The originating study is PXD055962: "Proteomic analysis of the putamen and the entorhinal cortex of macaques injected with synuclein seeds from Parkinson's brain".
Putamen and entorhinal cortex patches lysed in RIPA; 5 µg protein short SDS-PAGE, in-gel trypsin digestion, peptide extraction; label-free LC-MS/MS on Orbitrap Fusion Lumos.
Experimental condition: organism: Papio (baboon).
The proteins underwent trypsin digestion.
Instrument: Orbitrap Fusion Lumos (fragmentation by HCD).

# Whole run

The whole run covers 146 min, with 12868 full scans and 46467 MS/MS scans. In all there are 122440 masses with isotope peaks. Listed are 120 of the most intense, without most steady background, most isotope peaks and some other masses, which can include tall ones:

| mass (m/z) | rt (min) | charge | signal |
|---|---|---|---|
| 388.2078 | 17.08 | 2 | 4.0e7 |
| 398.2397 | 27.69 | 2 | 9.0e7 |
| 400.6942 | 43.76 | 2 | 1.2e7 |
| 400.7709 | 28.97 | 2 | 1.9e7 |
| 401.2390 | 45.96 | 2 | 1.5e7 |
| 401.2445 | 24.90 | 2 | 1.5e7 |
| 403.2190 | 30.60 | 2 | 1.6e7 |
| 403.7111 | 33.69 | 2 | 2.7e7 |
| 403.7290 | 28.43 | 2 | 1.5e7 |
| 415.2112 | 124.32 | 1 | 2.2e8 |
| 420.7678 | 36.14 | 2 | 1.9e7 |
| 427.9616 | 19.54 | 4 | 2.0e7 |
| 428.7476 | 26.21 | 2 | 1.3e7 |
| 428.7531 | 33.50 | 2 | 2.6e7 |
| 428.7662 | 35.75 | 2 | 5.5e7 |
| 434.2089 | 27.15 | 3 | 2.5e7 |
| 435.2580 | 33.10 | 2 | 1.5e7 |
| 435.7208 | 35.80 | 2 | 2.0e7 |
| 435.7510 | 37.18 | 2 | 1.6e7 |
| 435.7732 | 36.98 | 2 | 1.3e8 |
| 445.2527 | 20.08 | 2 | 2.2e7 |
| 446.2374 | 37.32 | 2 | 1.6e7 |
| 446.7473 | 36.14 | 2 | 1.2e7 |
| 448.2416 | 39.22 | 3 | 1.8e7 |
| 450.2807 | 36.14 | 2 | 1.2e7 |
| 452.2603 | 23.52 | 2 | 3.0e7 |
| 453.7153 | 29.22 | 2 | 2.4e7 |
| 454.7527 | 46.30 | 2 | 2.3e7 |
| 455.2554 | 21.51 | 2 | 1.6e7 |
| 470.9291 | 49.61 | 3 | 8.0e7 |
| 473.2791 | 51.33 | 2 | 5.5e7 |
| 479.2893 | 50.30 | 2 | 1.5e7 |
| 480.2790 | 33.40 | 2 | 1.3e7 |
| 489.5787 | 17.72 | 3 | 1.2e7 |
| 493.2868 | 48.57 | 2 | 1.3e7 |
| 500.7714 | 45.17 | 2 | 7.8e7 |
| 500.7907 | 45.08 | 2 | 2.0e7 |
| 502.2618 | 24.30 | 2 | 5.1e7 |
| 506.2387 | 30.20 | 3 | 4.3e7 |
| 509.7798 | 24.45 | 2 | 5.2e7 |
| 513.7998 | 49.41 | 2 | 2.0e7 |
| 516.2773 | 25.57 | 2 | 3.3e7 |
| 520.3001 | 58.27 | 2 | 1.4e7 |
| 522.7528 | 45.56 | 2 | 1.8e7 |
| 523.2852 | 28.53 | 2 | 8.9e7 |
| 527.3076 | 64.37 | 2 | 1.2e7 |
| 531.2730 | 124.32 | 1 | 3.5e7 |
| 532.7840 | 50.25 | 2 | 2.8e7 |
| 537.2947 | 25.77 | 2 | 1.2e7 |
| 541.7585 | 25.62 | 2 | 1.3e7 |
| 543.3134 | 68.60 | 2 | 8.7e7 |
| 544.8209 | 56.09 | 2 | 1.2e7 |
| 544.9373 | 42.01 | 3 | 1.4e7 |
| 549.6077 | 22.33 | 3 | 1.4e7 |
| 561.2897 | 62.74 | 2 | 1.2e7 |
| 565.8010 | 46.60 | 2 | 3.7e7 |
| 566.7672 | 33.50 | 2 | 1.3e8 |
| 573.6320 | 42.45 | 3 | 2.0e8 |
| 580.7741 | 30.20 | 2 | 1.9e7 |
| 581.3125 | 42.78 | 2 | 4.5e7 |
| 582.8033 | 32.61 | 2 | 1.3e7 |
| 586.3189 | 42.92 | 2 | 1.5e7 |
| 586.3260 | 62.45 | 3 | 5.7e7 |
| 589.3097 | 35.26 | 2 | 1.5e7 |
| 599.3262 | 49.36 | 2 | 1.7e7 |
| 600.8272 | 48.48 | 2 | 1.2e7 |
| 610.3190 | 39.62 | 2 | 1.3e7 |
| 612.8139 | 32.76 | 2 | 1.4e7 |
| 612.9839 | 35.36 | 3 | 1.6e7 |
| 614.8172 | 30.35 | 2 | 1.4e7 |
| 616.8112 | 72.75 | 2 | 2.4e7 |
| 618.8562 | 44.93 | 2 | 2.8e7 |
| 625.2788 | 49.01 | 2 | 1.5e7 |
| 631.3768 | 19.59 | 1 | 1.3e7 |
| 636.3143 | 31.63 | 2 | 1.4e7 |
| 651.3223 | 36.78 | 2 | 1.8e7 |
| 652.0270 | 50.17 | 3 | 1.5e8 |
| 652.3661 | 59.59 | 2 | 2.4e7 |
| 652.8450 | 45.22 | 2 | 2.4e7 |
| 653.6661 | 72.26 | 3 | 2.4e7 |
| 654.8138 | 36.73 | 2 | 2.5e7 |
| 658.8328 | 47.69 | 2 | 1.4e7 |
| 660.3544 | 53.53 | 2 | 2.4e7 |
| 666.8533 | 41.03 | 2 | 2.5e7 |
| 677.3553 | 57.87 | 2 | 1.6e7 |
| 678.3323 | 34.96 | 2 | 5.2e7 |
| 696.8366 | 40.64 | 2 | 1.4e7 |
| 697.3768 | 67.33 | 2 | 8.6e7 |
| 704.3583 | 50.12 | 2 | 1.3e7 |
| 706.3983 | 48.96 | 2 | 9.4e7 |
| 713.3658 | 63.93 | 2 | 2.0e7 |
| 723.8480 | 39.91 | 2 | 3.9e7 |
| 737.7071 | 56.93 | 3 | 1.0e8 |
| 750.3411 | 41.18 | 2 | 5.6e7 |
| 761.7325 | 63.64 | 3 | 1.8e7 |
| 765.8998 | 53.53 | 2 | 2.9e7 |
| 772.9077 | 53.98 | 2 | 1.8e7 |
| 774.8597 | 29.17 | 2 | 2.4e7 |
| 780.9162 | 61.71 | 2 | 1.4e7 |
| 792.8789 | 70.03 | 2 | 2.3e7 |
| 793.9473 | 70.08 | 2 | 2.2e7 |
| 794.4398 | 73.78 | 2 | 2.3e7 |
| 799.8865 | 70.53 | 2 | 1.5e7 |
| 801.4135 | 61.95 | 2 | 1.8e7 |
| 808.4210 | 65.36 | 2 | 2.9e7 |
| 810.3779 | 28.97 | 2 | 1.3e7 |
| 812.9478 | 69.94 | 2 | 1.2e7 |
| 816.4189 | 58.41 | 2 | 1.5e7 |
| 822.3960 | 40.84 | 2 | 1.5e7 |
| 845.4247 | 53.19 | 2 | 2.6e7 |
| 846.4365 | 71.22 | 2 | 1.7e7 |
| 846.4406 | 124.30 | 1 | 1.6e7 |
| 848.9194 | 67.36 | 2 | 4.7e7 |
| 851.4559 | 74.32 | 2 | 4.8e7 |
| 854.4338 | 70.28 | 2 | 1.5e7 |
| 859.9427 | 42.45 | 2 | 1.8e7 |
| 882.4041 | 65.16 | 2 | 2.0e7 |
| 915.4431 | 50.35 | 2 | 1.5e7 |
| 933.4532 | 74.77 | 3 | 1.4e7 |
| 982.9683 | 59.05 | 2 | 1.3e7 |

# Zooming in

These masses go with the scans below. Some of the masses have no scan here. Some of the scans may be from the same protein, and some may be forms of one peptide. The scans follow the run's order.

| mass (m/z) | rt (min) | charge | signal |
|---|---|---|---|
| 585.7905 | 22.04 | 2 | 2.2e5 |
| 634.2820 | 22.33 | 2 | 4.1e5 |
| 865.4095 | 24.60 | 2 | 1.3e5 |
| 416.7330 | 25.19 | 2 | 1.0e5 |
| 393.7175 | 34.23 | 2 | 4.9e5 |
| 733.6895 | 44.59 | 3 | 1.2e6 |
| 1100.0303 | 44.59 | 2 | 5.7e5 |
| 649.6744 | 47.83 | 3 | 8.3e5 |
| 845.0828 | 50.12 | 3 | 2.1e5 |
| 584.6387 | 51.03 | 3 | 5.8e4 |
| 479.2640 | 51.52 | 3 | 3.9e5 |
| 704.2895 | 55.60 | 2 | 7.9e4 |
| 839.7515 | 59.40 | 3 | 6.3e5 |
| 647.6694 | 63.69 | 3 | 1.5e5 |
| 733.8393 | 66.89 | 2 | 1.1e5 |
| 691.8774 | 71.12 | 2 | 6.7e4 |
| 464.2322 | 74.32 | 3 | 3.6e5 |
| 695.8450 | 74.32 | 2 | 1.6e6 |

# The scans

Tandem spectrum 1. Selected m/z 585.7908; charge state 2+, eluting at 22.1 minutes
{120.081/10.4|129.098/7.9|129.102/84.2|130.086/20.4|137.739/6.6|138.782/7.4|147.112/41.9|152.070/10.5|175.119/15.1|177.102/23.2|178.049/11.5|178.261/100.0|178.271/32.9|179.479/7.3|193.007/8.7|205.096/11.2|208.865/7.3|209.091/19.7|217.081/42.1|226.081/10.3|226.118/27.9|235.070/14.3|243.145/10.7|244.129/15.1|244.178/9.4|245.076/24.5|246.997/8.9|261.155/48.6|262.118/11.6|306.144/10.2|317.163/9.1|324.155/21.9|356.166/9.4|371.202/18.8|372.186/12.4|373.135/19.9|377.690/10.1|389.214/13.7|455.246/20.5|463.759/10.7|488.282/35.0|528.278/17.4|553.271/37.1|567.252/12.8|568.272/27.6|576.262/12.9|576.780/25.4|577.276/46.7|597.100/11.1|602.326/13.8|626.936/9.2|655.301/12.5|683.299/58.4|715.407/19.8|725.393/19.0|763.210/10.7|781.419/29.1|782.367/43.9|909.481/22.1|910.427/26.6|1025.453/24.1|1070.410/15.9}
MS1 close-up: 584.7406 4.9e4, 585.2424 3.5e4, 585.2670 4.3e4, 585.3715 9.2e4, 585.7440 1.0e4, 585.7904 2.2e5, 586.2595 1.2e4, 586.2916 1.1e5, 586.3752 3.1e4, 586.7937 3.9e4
Ions assigned: no ion series assigned
Candidate sequences: unknown

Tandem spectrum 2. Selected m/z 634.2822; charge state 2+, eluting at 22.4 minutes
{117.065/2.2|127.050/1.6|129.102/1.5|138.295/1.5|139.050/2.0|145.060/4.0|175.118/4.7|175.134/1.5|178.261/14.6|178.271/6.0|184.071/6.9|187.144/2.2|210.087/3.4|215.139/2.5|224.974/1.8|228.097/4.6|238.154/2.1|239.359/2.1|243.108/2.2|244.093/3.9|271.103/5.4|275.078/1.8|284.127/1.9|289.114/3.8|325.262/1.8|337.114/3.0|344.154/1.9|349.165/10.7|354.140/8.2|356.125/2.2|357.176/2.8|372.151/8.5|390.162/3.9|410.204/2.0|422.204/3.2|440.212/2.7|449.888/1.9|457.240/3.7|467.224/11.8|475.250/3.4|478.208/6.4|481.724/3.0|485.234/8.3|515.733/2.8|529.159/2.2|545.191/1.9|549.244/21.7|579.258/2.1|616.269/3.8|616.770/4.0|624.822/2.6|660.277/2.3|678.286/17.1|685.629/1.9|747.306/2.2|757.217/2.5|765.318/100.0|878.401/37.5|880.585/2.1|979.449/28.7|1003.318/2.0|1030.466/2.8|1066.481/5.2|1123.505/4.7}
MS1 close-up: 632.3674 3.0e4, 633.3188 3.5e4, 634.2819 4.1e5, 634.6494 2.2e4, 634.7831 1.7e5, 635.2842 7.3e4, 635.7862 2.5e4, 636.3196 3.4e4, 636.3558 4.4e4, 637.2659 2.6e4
Ions assigned:
mz,ion
175.118,y1 +R
349.165,y2 +C[Propionamide]
478.208,y3 +E
549.244,y4 +A
678.286,y5 +E
765.318,y6 +S
878.401,y7 +I
979.449,y8 +T
1066.481,y9 +S
1123.505,y10 +G
145.060,b2 +GS
289.114,b4 +GS
390.162,b5 +T
660.277,y5-H2O
747.306,y6-H2O
127.050,b2-H2O
184.071,b3-H2O
271.103,b4-H2O
372.151,b5-H2O
485.234,b6-H2O
117.065,a2
187.144,int(TI-CO)
215.139,int(TI)
Candidate sequences:
1. GSGSTISEAEC[Propionamide]R, probability 90%

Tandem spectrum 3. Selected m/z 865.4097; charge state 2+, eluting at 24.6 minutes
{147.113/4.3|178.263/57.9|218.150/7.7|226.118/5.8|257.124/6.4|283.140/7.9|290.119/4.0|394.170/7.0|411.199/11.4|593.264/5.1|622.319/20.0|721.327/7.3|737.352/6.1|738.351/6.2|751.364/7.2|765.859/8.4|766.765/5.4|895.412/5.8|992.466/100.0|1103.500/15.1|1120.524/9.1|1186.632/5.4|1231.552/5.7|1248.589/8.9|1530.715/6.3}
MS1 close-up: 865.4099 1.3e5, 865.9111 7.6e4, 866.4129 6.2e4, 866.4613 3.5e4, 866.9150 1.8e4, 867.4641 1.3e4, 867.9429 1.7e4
Ions assigned:
mz,ion
147.113,y1 +K
218.150,y2 +A
622.319,y6
751.364,y7 +E
895.412,y9 +GS
992.466,y10 +P
1120.524,y11 +Q
1248.589,y12 +Q
737.352,y14²⁺ +PQ
1530.715,y15 +G
765.859,y15²⁺
257.124,b3 +AQG
738.351,b7
1103.500,y11-NH3
1231.552,y12-NH3
593.264,b6-NH3
721.327,b7-NH3
226.118,int(PQ)
283.140,int(QGP)
411.199,int(QGPQ)
Candidate sequences:
1. AQGPQQQPGSEGPSYAK, probability 99%

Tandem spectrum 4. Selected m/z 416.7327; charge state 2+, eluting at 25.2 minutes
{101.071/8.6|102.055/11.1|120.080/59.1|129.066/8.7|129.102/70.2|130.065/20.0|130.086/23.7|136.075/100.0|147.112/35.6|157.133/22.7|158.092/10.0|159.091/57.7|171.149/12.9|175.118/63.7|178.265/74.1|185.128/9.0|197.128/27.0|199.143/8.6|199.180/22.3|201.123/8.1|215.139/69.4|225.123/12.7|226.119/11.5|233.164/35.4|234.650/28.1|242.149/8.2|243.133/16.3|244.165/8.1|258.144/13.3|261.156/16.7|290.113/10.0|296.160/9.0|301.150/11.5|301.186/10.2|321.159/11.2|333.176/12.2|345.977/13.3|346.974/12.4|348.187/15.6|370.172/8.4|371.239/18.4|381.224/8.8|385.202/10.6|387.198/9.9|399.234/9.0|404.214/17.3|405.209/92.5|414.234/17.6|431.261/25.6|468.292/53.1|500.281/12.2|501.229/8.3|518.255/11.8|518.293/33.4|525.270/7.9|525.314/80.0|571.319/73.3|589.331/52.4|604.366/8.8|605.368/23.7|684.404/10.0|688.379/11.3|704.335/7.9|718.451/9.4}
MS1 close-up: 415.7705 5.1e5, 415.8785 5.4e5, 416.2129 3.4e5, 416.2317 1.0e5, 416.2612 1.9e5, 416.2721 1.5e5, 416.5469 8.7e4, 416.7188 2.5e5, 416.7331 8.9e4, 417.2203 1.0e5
Ions assigned:
mz,ion
147.112,y1 +K
261.156,y2 +N
348.187,y3 +S
405.209,y4 +G
518.293,y5 +L
589.331,y6 +A
243.133,b2 +EL
129.102,y1-H2O
130.086,y1-NH3
387.198,y4-H2O
500.281,y5-H2O
684.404,y7-H2O
225.123,b2-H2O
296.160,b3-H2O
102.055,a1
215.139,a2
242.149,int(ALG)
258.144,int(LGS)
Candidate sequences:
1. ELALGSNK with an M+1 precursor, probability 90%

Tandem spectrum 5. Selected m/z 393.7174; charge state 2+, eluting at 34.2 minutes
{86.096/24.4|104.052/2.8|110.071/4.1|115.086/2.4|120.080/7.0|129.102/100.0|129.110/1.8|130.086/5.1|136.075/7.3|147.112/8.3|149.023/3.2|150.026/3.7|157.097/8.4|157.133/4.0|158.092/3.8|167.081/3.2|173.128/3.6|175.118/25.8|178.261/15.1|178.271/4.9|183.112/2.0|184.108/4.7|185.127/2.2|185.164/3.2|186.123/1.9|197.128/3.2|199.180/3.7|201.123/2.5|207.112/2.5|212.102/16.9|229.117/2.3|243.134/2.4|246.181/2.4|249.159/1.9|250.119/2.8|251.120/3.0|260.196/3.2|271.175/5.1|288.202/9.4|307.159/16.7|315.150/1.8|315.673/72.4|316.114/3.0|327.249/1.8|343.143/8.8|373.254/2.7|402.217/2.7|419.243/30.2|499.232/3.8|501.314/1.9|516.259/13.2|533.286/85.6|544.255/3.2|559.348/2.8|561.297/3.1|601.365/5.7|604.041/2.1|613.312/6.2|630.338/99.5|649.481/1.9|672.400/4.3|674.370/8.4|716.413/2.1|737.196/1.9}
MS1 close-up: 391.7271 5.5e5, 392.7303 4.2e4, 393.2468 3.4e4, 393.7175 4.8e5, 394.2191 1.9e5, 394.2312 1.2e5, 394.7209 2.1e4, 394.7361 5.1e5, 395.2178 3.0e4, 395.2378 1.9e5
Ions assigned:
mz,ion
175.118,y1 +R
288.202,y2 +L
419.243,y3 +M
533.286,y4 +N
630.338,y5 +P
315.673,y5²⁺
157.097,b2 +GV
499.232,b5 +PNM
158.092,y1-NH3
271.175,y2-NH3
402.217,y3-NH3
516.259,y4-NH3
613.312,y5-NH3
307.159,y5-NH3²⁺
129.102,a2
184.108,int(PN-CO)
197.128,int(VP)
212.102,int(PN)
343.143,int(PNM)
86.096,immonium L/I
104.052,immonium M
Candidate sequences:
1. GVPNMLR, probability 99%

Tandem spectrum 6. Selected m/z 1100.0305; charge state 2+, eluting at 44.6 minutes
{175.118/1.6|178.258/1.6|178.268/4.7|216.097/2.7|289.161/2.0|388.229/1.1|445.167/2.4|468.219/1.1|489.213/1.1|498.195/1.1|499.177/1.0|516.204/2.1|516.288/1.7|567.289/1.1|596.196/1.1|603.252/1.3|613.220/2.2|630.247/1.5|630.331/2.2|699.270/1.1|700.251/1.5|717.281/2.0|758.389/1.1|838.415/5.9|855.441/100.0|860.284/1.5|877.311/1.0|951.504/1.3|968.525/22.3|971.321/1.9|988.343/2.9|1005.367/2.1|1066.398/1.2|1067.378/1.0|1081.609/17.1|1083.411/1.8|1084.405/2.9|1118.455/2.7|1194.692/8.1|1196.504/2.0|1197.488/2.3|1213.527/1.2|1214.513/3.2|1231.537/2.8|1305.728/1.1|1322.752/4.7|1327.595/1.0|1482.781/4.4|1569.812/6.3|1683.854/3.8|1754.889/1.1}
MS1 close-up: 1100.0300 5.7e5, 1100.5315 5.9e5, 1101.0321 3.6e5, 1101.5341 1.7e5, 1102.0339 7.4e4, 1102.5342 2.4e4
Ions assigned:
mz,ion
175.118,y1 +R
289.161,y2 +N
388.229,y3 +V
516.288,y4 +Q
630.331,y5 +N
758.389,y6 +Q
855.441,y7 +P
968.525,y8 +I
1081.609,y9 +I
1194.692,y10 +I
1322.752,y11 +Q
1482.781,y12 +C[Carbamidomethyl]
1569.812,y13 +S
1683.854,y14 +N
1754.889,y15 +A
216.097,b2 +NT
445.167,b4 +ND
516.204,b5 +A
630.247,b6 +N
717.281,b7 +S
877.311,b8 +C[Carbamidomethyl]
1005.367,b9 +Q
1118.455,b10 +I
1231.537,b11 +I
838.415,y7-NH3
951.504,y8-NH3
1305.728,y11-NH3
498.195,b5-H2O
499.177,b5-NH3
613.220,b6-NH3
699.270,b7-H2O
700.251,b7-NH3
860.284,b8-NH3
988.343,b9-NH3
1213.527,b11-H2O
1214.513,b11-NH3
1327.595,b12-NH3
468.219,int(PQNQ)
489.213,int(SC[Carbamidomethyl]QI)
567.289,int(PQNQV)
Candidate sequences:
1. NTNDANSC[Carbamidomethyl]QIIIPQNQVNR, probability 99%

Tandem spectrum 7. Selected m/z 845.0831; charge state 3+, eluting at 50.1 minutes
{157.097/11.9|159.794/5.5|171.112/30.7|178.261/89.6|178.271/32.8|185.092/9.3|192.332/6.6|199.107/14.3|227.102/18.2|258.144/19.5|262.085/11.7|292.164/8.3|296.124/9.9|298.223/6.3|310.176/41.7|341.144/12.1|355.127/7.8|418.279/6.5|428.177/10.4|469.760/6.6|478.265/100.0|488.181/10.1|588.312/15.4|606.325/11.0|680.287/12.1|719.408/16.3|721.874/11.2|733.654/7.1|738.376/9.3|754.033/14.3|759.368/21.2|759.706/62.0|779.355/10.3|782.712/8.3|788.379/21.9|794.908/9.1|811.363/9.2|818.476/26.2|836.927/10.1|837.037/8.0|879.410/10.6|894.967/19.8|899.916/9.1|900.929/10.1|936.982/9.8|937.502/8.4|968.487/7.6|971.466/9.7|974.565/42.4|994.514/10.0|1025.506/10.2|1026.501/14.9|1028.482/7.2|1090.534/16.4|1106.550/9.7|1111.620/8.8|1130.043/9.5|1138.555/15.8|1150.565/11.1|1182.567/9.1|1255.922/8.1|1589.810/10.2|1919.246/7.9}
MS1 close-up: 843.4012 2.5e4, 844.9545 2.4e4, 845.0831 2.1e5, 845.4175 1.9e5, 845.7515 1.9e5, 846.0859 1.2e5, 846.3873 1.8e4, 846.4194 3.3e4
Ions assigned:
mz,ion
310.176,y2 +YK
478.265,y4 +PA
606.325,y5 +Q
719.408,y6 +I
818.476,y7 +V
974.565,y9 +GV
1111.620,y10 +H
794.908,y14²⁺
894.967,y16²⁺ +VT
968.487,y17²⁺ +M[Oxidation]
1025.506,y18²⁺ +N
1138.555,y20²⁺ +PE
759.368,y20³⁺
788.379,y21³⁺ +S
171.112,b2 +AV
258.144,b3 +S
292.164,y2-H2O
836.927,y15-NH3²⁺
1106.550,y20-CH4SO²⁺
1130.043,y20-NH3²⁺
341.144,int(PEN)
428.177,int(SPEN)
488.181,int(PENM[Oxidation])
Candidate sequences:
1. AVSPENM[Oxidation]VTFSENHGVVIQPAYK, probability 99%

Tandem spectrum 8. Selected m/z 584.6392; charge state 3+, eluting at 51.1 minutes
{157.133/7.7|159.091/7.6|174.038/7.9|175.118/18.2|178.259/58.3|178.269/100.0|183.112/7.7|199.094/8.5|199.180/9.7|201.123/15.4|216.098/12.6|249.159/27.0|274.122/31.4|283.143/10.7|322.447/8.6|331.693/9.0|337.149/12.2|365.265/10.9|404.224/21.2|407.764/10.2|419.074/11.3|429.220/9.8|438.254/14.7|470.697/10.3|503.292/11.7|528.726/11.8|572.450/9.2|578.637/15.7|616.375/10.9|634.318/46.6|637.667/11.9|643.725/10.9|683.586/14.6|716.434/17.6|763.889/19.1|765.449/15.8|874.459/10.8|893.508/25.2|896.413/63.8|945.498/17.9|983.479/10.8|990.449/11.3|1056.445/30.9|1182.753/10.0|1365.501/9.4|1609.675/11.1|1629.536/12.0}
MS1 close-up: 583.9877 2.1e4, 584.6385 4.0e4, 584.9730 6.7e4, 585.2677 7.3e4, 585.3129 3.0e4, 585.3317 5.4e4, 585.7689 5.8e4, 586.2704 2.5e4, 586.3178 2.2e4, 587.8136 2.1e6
Ions assigned:
mz,ion
175.118,y1 +R
404.224,y4 +SAA
503.292,y5 +V
616.375,y6 +L
874.459,y8 +EE
945.498,y9 +A
429.220,y8-NH3²⁺
578.637,precursor-H2O³⁺
Candidate sequences:
1. QQGSGLHVAEELVSAAR, probability 90%

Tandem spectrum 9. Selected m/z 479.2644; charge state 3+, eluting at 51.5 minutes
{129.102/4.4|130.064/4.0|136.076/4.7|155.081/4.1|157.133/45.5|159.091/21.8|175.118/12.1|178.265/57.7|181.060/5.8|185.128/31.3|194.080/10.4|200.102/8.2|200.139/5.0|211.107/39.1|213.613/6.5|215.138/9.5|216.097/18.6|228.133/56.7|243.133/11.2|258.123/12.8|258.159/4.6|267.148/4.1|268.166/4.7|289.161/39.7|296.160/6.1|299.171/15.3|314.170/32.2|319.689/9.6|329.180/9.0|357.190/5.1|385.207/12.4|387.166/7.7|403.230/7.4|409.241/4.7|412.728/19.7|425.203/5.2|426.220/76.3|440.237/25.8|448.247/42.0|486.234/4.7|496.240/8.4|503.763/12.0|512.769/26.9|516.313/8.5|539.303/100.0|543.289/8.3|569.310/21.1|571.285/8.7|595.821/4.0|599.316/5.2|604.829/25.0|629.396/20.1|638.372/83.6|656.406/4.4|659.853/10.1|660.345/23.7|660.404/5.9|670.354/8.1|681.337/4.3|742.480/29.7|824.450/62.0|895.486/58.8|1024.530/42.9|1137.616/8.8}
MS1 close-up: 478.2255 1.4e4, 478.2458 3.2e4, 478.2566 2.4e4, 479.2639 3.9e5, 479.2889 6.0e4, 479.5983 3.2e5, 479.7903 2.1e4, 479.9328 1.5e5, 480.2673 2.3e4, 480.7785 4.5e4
Ions assigned:
mz,ion
175.118,y1 +R
289.161,y3 +GG
426.220,y4 +H
213.613,y4²⁺
539.303,y5 +I
638.372,y6 +V
319.689,y6²⁺
824.450,y7 +W
412.728,y7²⁺
895.486,y8 +A
448.247,y8²⁺
1024.530,y9 +E
512.769,y9²⁺
1137.616,y10 +L
569.310,y10²⁺
604.829,y11²⁺ +A
228.133,b2 +VQ
299.171,b3 +A
503.763,y9-H2O²⁺
595.821,y11-H2O²⁺
659.853,y12-H2O²⁺
660.345,y12-NH3²⁺
211.107,b2-NH3
200.139,a2
157.133,int(AL-CO)
185.128,int(AL)
200.102,int(QA)
215.138,int(LE-CO)
243.133,int(LE)
258.123,int(AW)
296.160,int(ALE-H2O)
314.170,int(ALE)
357.190,int(AWV)
385.207,int(ALEA)
387.166,int(EAW)
486.234,int(EAWV)
159.091,immonium W
Candidate sequences:
1. VQALEAWVIHGGR, probability 99%

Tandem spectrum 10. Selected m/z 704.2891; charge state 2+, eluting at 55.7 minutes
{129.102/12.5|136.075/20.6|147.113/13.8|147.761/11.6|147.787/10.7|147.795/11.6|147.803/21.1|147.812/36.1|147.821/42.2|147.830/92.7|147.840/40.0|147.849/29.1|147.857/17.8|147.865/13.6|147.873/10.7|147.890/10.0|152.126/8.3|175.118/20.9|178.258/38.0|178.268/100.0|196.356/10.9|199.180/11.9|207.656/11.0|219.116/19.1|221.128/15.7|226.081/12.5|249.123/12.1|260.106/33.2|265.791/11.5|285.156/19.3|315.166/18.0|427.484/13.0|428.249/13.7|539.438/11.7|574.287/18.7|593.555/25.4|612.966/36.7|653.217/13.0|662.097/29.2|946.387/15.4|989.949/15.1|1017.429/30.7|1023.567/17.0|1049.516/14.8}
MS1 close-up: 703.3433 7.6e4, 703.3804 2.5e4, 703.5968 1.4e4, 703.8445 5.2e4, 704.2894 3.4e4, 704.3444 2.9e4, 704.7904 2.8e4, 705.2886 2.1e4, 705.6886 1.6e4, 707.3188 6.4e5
Ions assigned:
mz,ion
147.113,y1 +K
946.387,y7
1017.429,y8 +A
260.106,b3 +MAG
129.102,y1-H2O
Candidate sequences:
1. MAGMAFDFENM[Oxidation]K, probability 90%

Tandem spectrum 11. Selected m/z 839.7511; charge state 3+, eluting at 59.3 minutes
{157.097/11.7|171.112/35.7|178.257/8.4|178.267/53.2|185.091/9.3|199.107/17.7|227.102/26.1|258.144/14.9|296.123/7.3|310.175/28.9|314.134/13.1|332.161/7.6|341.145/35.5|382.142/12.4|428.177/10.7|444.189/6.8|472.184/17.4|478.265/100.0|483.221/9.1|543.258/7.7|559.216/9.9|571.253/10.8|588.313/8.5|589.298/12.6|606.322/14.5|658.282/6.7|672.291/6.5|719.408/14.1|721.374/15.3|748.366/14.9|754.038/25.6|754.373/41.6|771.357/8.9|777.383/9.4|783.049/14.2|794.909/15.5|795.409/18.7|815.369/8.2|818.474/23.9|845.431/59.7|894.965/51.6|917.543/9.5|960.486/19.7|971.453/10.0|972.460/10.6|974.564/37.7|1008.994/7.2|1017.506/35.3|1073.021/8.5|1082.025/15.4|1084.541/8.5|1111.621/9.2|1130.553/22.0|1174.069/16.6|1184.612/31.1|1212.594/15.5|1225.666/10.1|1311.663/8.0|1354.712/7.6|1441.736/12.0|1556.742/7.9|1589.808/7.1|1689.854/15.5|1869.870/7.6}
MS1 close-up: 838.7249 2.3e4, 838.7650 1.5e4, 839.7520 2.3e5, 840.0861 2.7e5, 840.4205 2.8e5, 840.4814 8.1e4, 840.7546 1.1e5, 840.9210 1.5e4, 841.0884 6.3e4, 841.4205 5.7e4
Compared with scan 7, the neutral mass is about 16.00 Da lighter. The peaks in common include that scan's y4, y5, y6, y7, y9, y10, y14²⁺ and y16²⁺. Shifted by that mass, divided by the ion's charge: scan 7's y17²⁺ to 960.486, y18²⁺ to 1017.506, y20²⁺ to 1130.553, y20³⁺ to 754.038, y21³⁺ to 783.049.
Ions assigned:
mz,ion
310.175,y2 +YK
478.265,y4 +PA
606.322,y5 +Q
719.408,y6 +I
818.474,y7 +V
917.543,y8 +V
974.564,y9 +G
1111.621,y10 +H
1225.666,y11 +N
1354.712,y12 +E
1441.736,y13 +S
721.374,y13²⁺
794.909,y14²⁺ +F
1689.854,y15 +T
845.431,y15²⁺
894.965,y16²⁺ +V
960.486,y17²⁺ +M
1017.506,y18²⁺ +N
1082.025,y19²⁺ +E
1130.553,y20²⁺ +P
754.038,y20³⁺
1174.069,y21²⁺ +S
783.049,y21³⁺
171.112,b2 +AV
258.144,b3 +S
589.298,y5-NH3
1008.994,y18-NH3²⁺
1073.021,y19-H2O²⁺
157.097,int(GV)
185.091,int(SP)
199.107,int(PE-CO)
227.102,int(PE)
296.123,int(SPE-H2O)
314.134,int(SPE)
332.161,int(MVT)
341.145,int(PEN)
428.177,int(SPEN)
472.184,int(PENM)
571.253,int(PENMV)
754.373,y20³⁺ 13C
795.409,y14²⁺ 13C
Candidate sequences:
1. AVSPENMVTFSENHGVVIQPAYK, probability 99%

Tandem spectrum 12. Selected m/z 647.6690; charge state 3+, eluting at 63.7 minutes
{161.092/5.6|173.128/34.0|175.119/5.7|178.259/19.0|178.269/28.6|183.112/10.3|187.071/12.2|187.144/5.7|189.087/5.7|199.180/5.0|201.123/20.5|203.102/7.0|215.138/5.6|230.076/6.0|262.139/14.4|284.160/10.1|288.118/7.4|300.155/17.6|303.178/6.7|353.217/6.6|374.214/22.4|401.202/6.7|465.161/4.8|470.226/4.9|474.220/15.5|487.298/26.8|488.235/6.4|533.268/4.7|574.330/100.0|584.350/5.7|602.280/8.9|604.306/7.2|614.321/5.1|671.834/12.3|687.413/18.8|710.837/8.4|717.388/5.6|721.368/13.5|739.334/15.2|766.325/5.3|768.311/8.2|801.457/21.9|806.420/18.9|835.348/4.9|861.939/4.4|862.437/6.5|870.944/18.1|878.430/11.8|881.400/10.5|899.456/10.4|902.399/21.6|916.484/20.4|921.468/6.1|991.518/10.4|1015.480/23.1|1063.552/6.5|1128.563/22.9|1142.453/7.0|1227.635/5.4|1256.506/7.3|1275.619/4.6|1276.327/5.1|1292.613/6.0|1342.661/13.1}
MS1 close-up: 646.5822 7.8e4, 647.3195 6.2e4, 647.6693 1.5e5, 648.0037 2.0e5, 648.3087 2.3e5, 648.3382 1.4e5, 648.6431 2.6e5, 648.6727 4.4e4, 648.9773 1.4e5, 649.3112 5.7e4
Ions assigned:
mz,ion
262.139,y2 +DK
189.087,y3²⁺ +D
474.220,y4 +P
602.280,y5 +Q
739.334,y6 +H
902.399,y7 +Y
1015.480,y8 +L
1128.563,y9 +I
1227.635,y10 +V
614.321,y10²⁺
1342.661,y11 +D
671.834,y11²⁺
721.368,y12²⁺ +V
806.420,y14²⁺ +GL
870.944,y15²⁺ +E
921.468,y16²⁺ +T
201.123,b2 +VT
861.939,y15-H2O²⁺
862.437,y15-NH3²⁺
183.112,b2-H2O
173.128,a2
288.118,int(TEG)
300.155,int(EGL)
401.202,int(TEGL)
Candidate sequences:
1. VTEGLVDVILYHQPDDK, probability 99%
Likely interfering peptide: TSIDAYDNFDNISLAQR, charge 3, m/z 648.31; its peaks: y1 175.119, y2 303.178, y3 374.214, y4 487.298, b5 488.235, y5 574.330, y6 687.413, b7 766.325, y7 801.457, y8 916.484, y9 1063.552, b11 1256.506, y11 1292.613

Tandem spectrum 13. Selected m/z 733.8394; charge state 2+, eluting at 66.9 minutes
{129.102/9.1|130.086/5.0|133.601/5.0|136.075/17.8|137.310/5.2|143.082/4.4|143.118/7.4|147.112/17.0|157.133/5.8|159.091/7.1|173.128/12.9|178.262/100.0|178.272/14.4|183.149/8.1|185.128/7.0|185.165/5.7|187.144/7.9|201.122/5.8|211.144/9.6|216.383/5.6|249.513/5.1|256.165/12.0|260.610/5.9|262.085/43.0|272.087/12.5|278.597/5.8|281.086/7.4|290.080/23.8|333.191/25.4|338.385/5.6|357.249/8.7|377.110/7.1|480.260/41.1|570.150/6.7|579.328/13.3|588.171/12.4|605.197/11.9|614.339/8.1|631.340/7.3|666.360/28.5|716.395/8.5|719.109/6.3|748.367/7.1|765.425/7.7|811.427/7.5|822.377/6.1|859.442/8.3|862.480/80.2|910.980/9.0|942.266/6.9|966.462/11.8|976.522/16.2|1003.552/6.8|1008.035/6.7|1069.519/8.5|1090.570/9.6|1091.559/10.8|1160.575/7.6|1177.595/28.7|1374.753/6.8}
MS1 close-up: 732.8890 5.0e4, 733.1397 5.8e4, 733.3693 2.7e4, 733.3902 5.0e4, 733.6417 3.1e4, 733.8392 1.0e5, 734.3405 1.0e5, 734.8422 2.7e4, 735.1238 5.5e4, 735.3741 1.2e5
Ions assigned: no ion series assigned
Candidate sequences: unknown

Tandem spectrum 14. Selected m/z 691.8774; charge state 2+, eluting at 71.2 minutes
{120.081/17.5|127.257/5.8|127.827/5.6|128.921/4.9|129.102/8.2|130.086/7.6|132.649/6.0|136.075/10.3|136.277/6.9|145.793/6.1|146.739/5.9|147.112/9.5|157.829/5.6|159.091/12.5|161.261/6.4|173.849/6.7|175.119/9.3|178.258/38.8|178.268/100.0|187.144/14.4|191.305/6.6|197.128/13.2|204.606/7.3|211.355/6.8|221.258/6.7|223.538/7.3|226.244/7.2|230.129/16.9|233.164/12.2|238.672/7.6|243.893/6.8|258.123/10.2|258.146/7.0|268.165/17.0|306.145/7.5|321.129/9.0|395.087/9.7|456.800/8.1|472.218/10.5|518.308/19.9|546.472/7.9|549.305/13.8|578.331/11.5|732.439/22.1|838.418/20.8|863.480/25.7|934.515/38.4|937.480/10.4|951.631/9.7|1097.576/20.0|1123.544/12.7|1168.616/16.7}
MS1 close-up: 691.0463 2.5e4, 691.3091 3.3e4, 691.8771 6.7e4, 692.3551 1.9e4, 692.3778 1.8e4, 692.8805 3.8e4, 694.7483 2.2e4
Ions assigned:
mz,ion
175.119,y1 +R
518.308,y4 +PFV
732.439,y6 +TI
863.480,y7 +M
934.515,y8 +A
1097.576,y9 +Y
1168.616,y10 +A
197.128,b2-H2O
268.165,b3-H2O
187.144,a2
306.145,int(AYA)
120.081,immonium F
136.075,immonium Y
Candidate sequences:
1. LTAYAMTIPFVR, probability 99%

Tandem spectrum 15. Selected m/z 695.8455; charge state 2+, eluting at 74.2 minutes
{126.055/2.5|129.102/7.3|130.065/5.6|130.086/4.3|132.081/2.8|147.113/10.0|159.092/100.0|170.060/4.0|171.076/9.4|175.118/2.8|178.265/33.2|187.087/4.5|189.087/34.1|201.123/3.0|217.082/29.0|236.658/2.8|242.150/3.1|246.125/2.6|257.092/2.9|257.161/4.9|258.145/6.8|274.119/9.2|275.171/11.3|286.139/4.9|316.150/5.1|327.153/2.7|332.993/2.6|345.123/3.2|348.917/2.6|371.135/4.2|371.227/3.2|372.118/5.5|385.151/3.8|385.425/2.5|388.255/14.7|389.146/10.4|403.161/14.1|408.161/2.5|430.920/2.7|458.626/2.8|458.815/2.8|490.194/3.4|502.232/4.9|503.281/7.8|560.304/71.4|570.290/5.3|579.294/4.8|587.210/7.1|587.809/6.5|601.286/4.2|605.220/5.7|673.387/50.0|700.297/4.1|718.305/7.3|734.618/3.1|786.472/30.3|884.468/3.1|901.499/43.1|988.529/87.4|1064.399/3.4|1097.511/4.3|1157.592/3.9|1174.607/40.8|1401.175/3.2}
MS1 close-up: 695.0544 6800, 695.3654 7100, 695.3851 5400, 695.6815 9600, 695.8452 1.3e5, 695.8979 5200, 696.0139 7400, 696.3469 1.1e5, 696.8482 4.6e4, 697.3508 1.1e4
Ions assigned:
mz,ion
147.113,y1 +K
275.171,y2 +Q
388.255,y3 +L
503.281,y4 +D
560.304,y5 +G
673.387,y6 +L
786.472,y7 +L
901.499,y8 +D
988.529,y9 +S
1174.607,y10 +W
587.809,y10²⁺
217.082,b2 +SE
403.161,b3 +W
490.194,b4 +S
605.220,b5 +D
718.305,b6 +L
129.102,y1-H2O
130.086,y1-NH3
257.161,y2-H2O
258.145,y2-NH3
371.227,y3-NH3
884.468,y8-NH3
1157.592,y10-NH3
579.294,y10-NH3²⁺
385.151,b3-H2O
587.210,b5-H2O
700.297,b6-H2O
189.087,a2
242.150,int(LQ)
246.125,int(WS-CO)
274.119,int(WS)
286.139,int(LGD)
316.150,int(SDL)
371.135,int(WSD-H2O)
389.146,int(WSD)
502.232,int(WSDL)
159.092,immonium W
Candidate sequences:
1. SEWSDLLGDLQK, probability 99%

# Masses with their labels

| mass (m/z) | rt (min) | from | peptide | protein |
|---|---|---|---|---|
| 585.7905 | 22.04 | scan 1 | unassigned | - |
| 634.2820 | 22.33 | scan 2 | GSGSTISEAEC[Propionamide]R | PHF24 |
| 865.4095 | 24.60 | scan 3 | AQGPQQQPGSEGPSYAK | TIMM50 |
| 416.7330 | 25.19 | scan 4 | ELALGSNK with an M+1 precursor | RNH1 |
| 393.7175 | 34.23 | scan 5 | GVPNMLR | Cytochrome b-c1 complex subunit 8 (A0A2I3M0V4) |
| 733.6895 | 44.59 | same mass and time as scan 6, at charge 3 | NTNDANSC[Carbamidomethyl]QIIIPQNQVNR | GDI1 |
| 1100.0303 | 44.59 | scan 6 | NTNDANSC[Carbamidomethyl]QIIIPQNQVNR | GDI1 |
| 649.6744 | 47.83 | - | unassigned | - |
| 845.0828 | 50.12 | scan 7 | AVSPENM[Oxidation]VTFSENHGVVIQPAYK | CD200 |
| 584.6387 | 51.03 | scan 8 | QQGSGLHVAEELVSAAR | PPM1F |
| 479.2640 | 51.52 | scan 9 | VQALEAWVIHGGR | CD38 |
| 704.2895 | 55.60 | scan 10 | MAGMAFDFENM[Oxidation]K | GDI1 |
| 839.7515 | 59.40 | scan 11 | AVSPENMVTFSENHGVVIQPAYK | CD200 |
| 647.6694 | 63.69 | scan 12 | VTEGLVDVILYHQPDDK | HNRNPR |
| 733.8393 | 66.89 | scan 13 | unassigned | - |
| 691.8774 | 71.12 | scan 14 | LTAYAMTIPFVR | HADHA |
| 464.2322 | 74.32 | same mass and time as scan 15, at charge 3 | SEWSDLLGDLQK | PFKM |
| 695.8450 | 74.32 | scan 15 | SEWSDLLGDLQK | PFKM |

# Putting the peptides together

- Scans 6 and 10: 2 peptides of Rab GDP dissociation inhibitor (GDI1, A0A2I3M2R1, Papio anubis). These scans cover residues 310-328 and 454-465 of its 477 residues.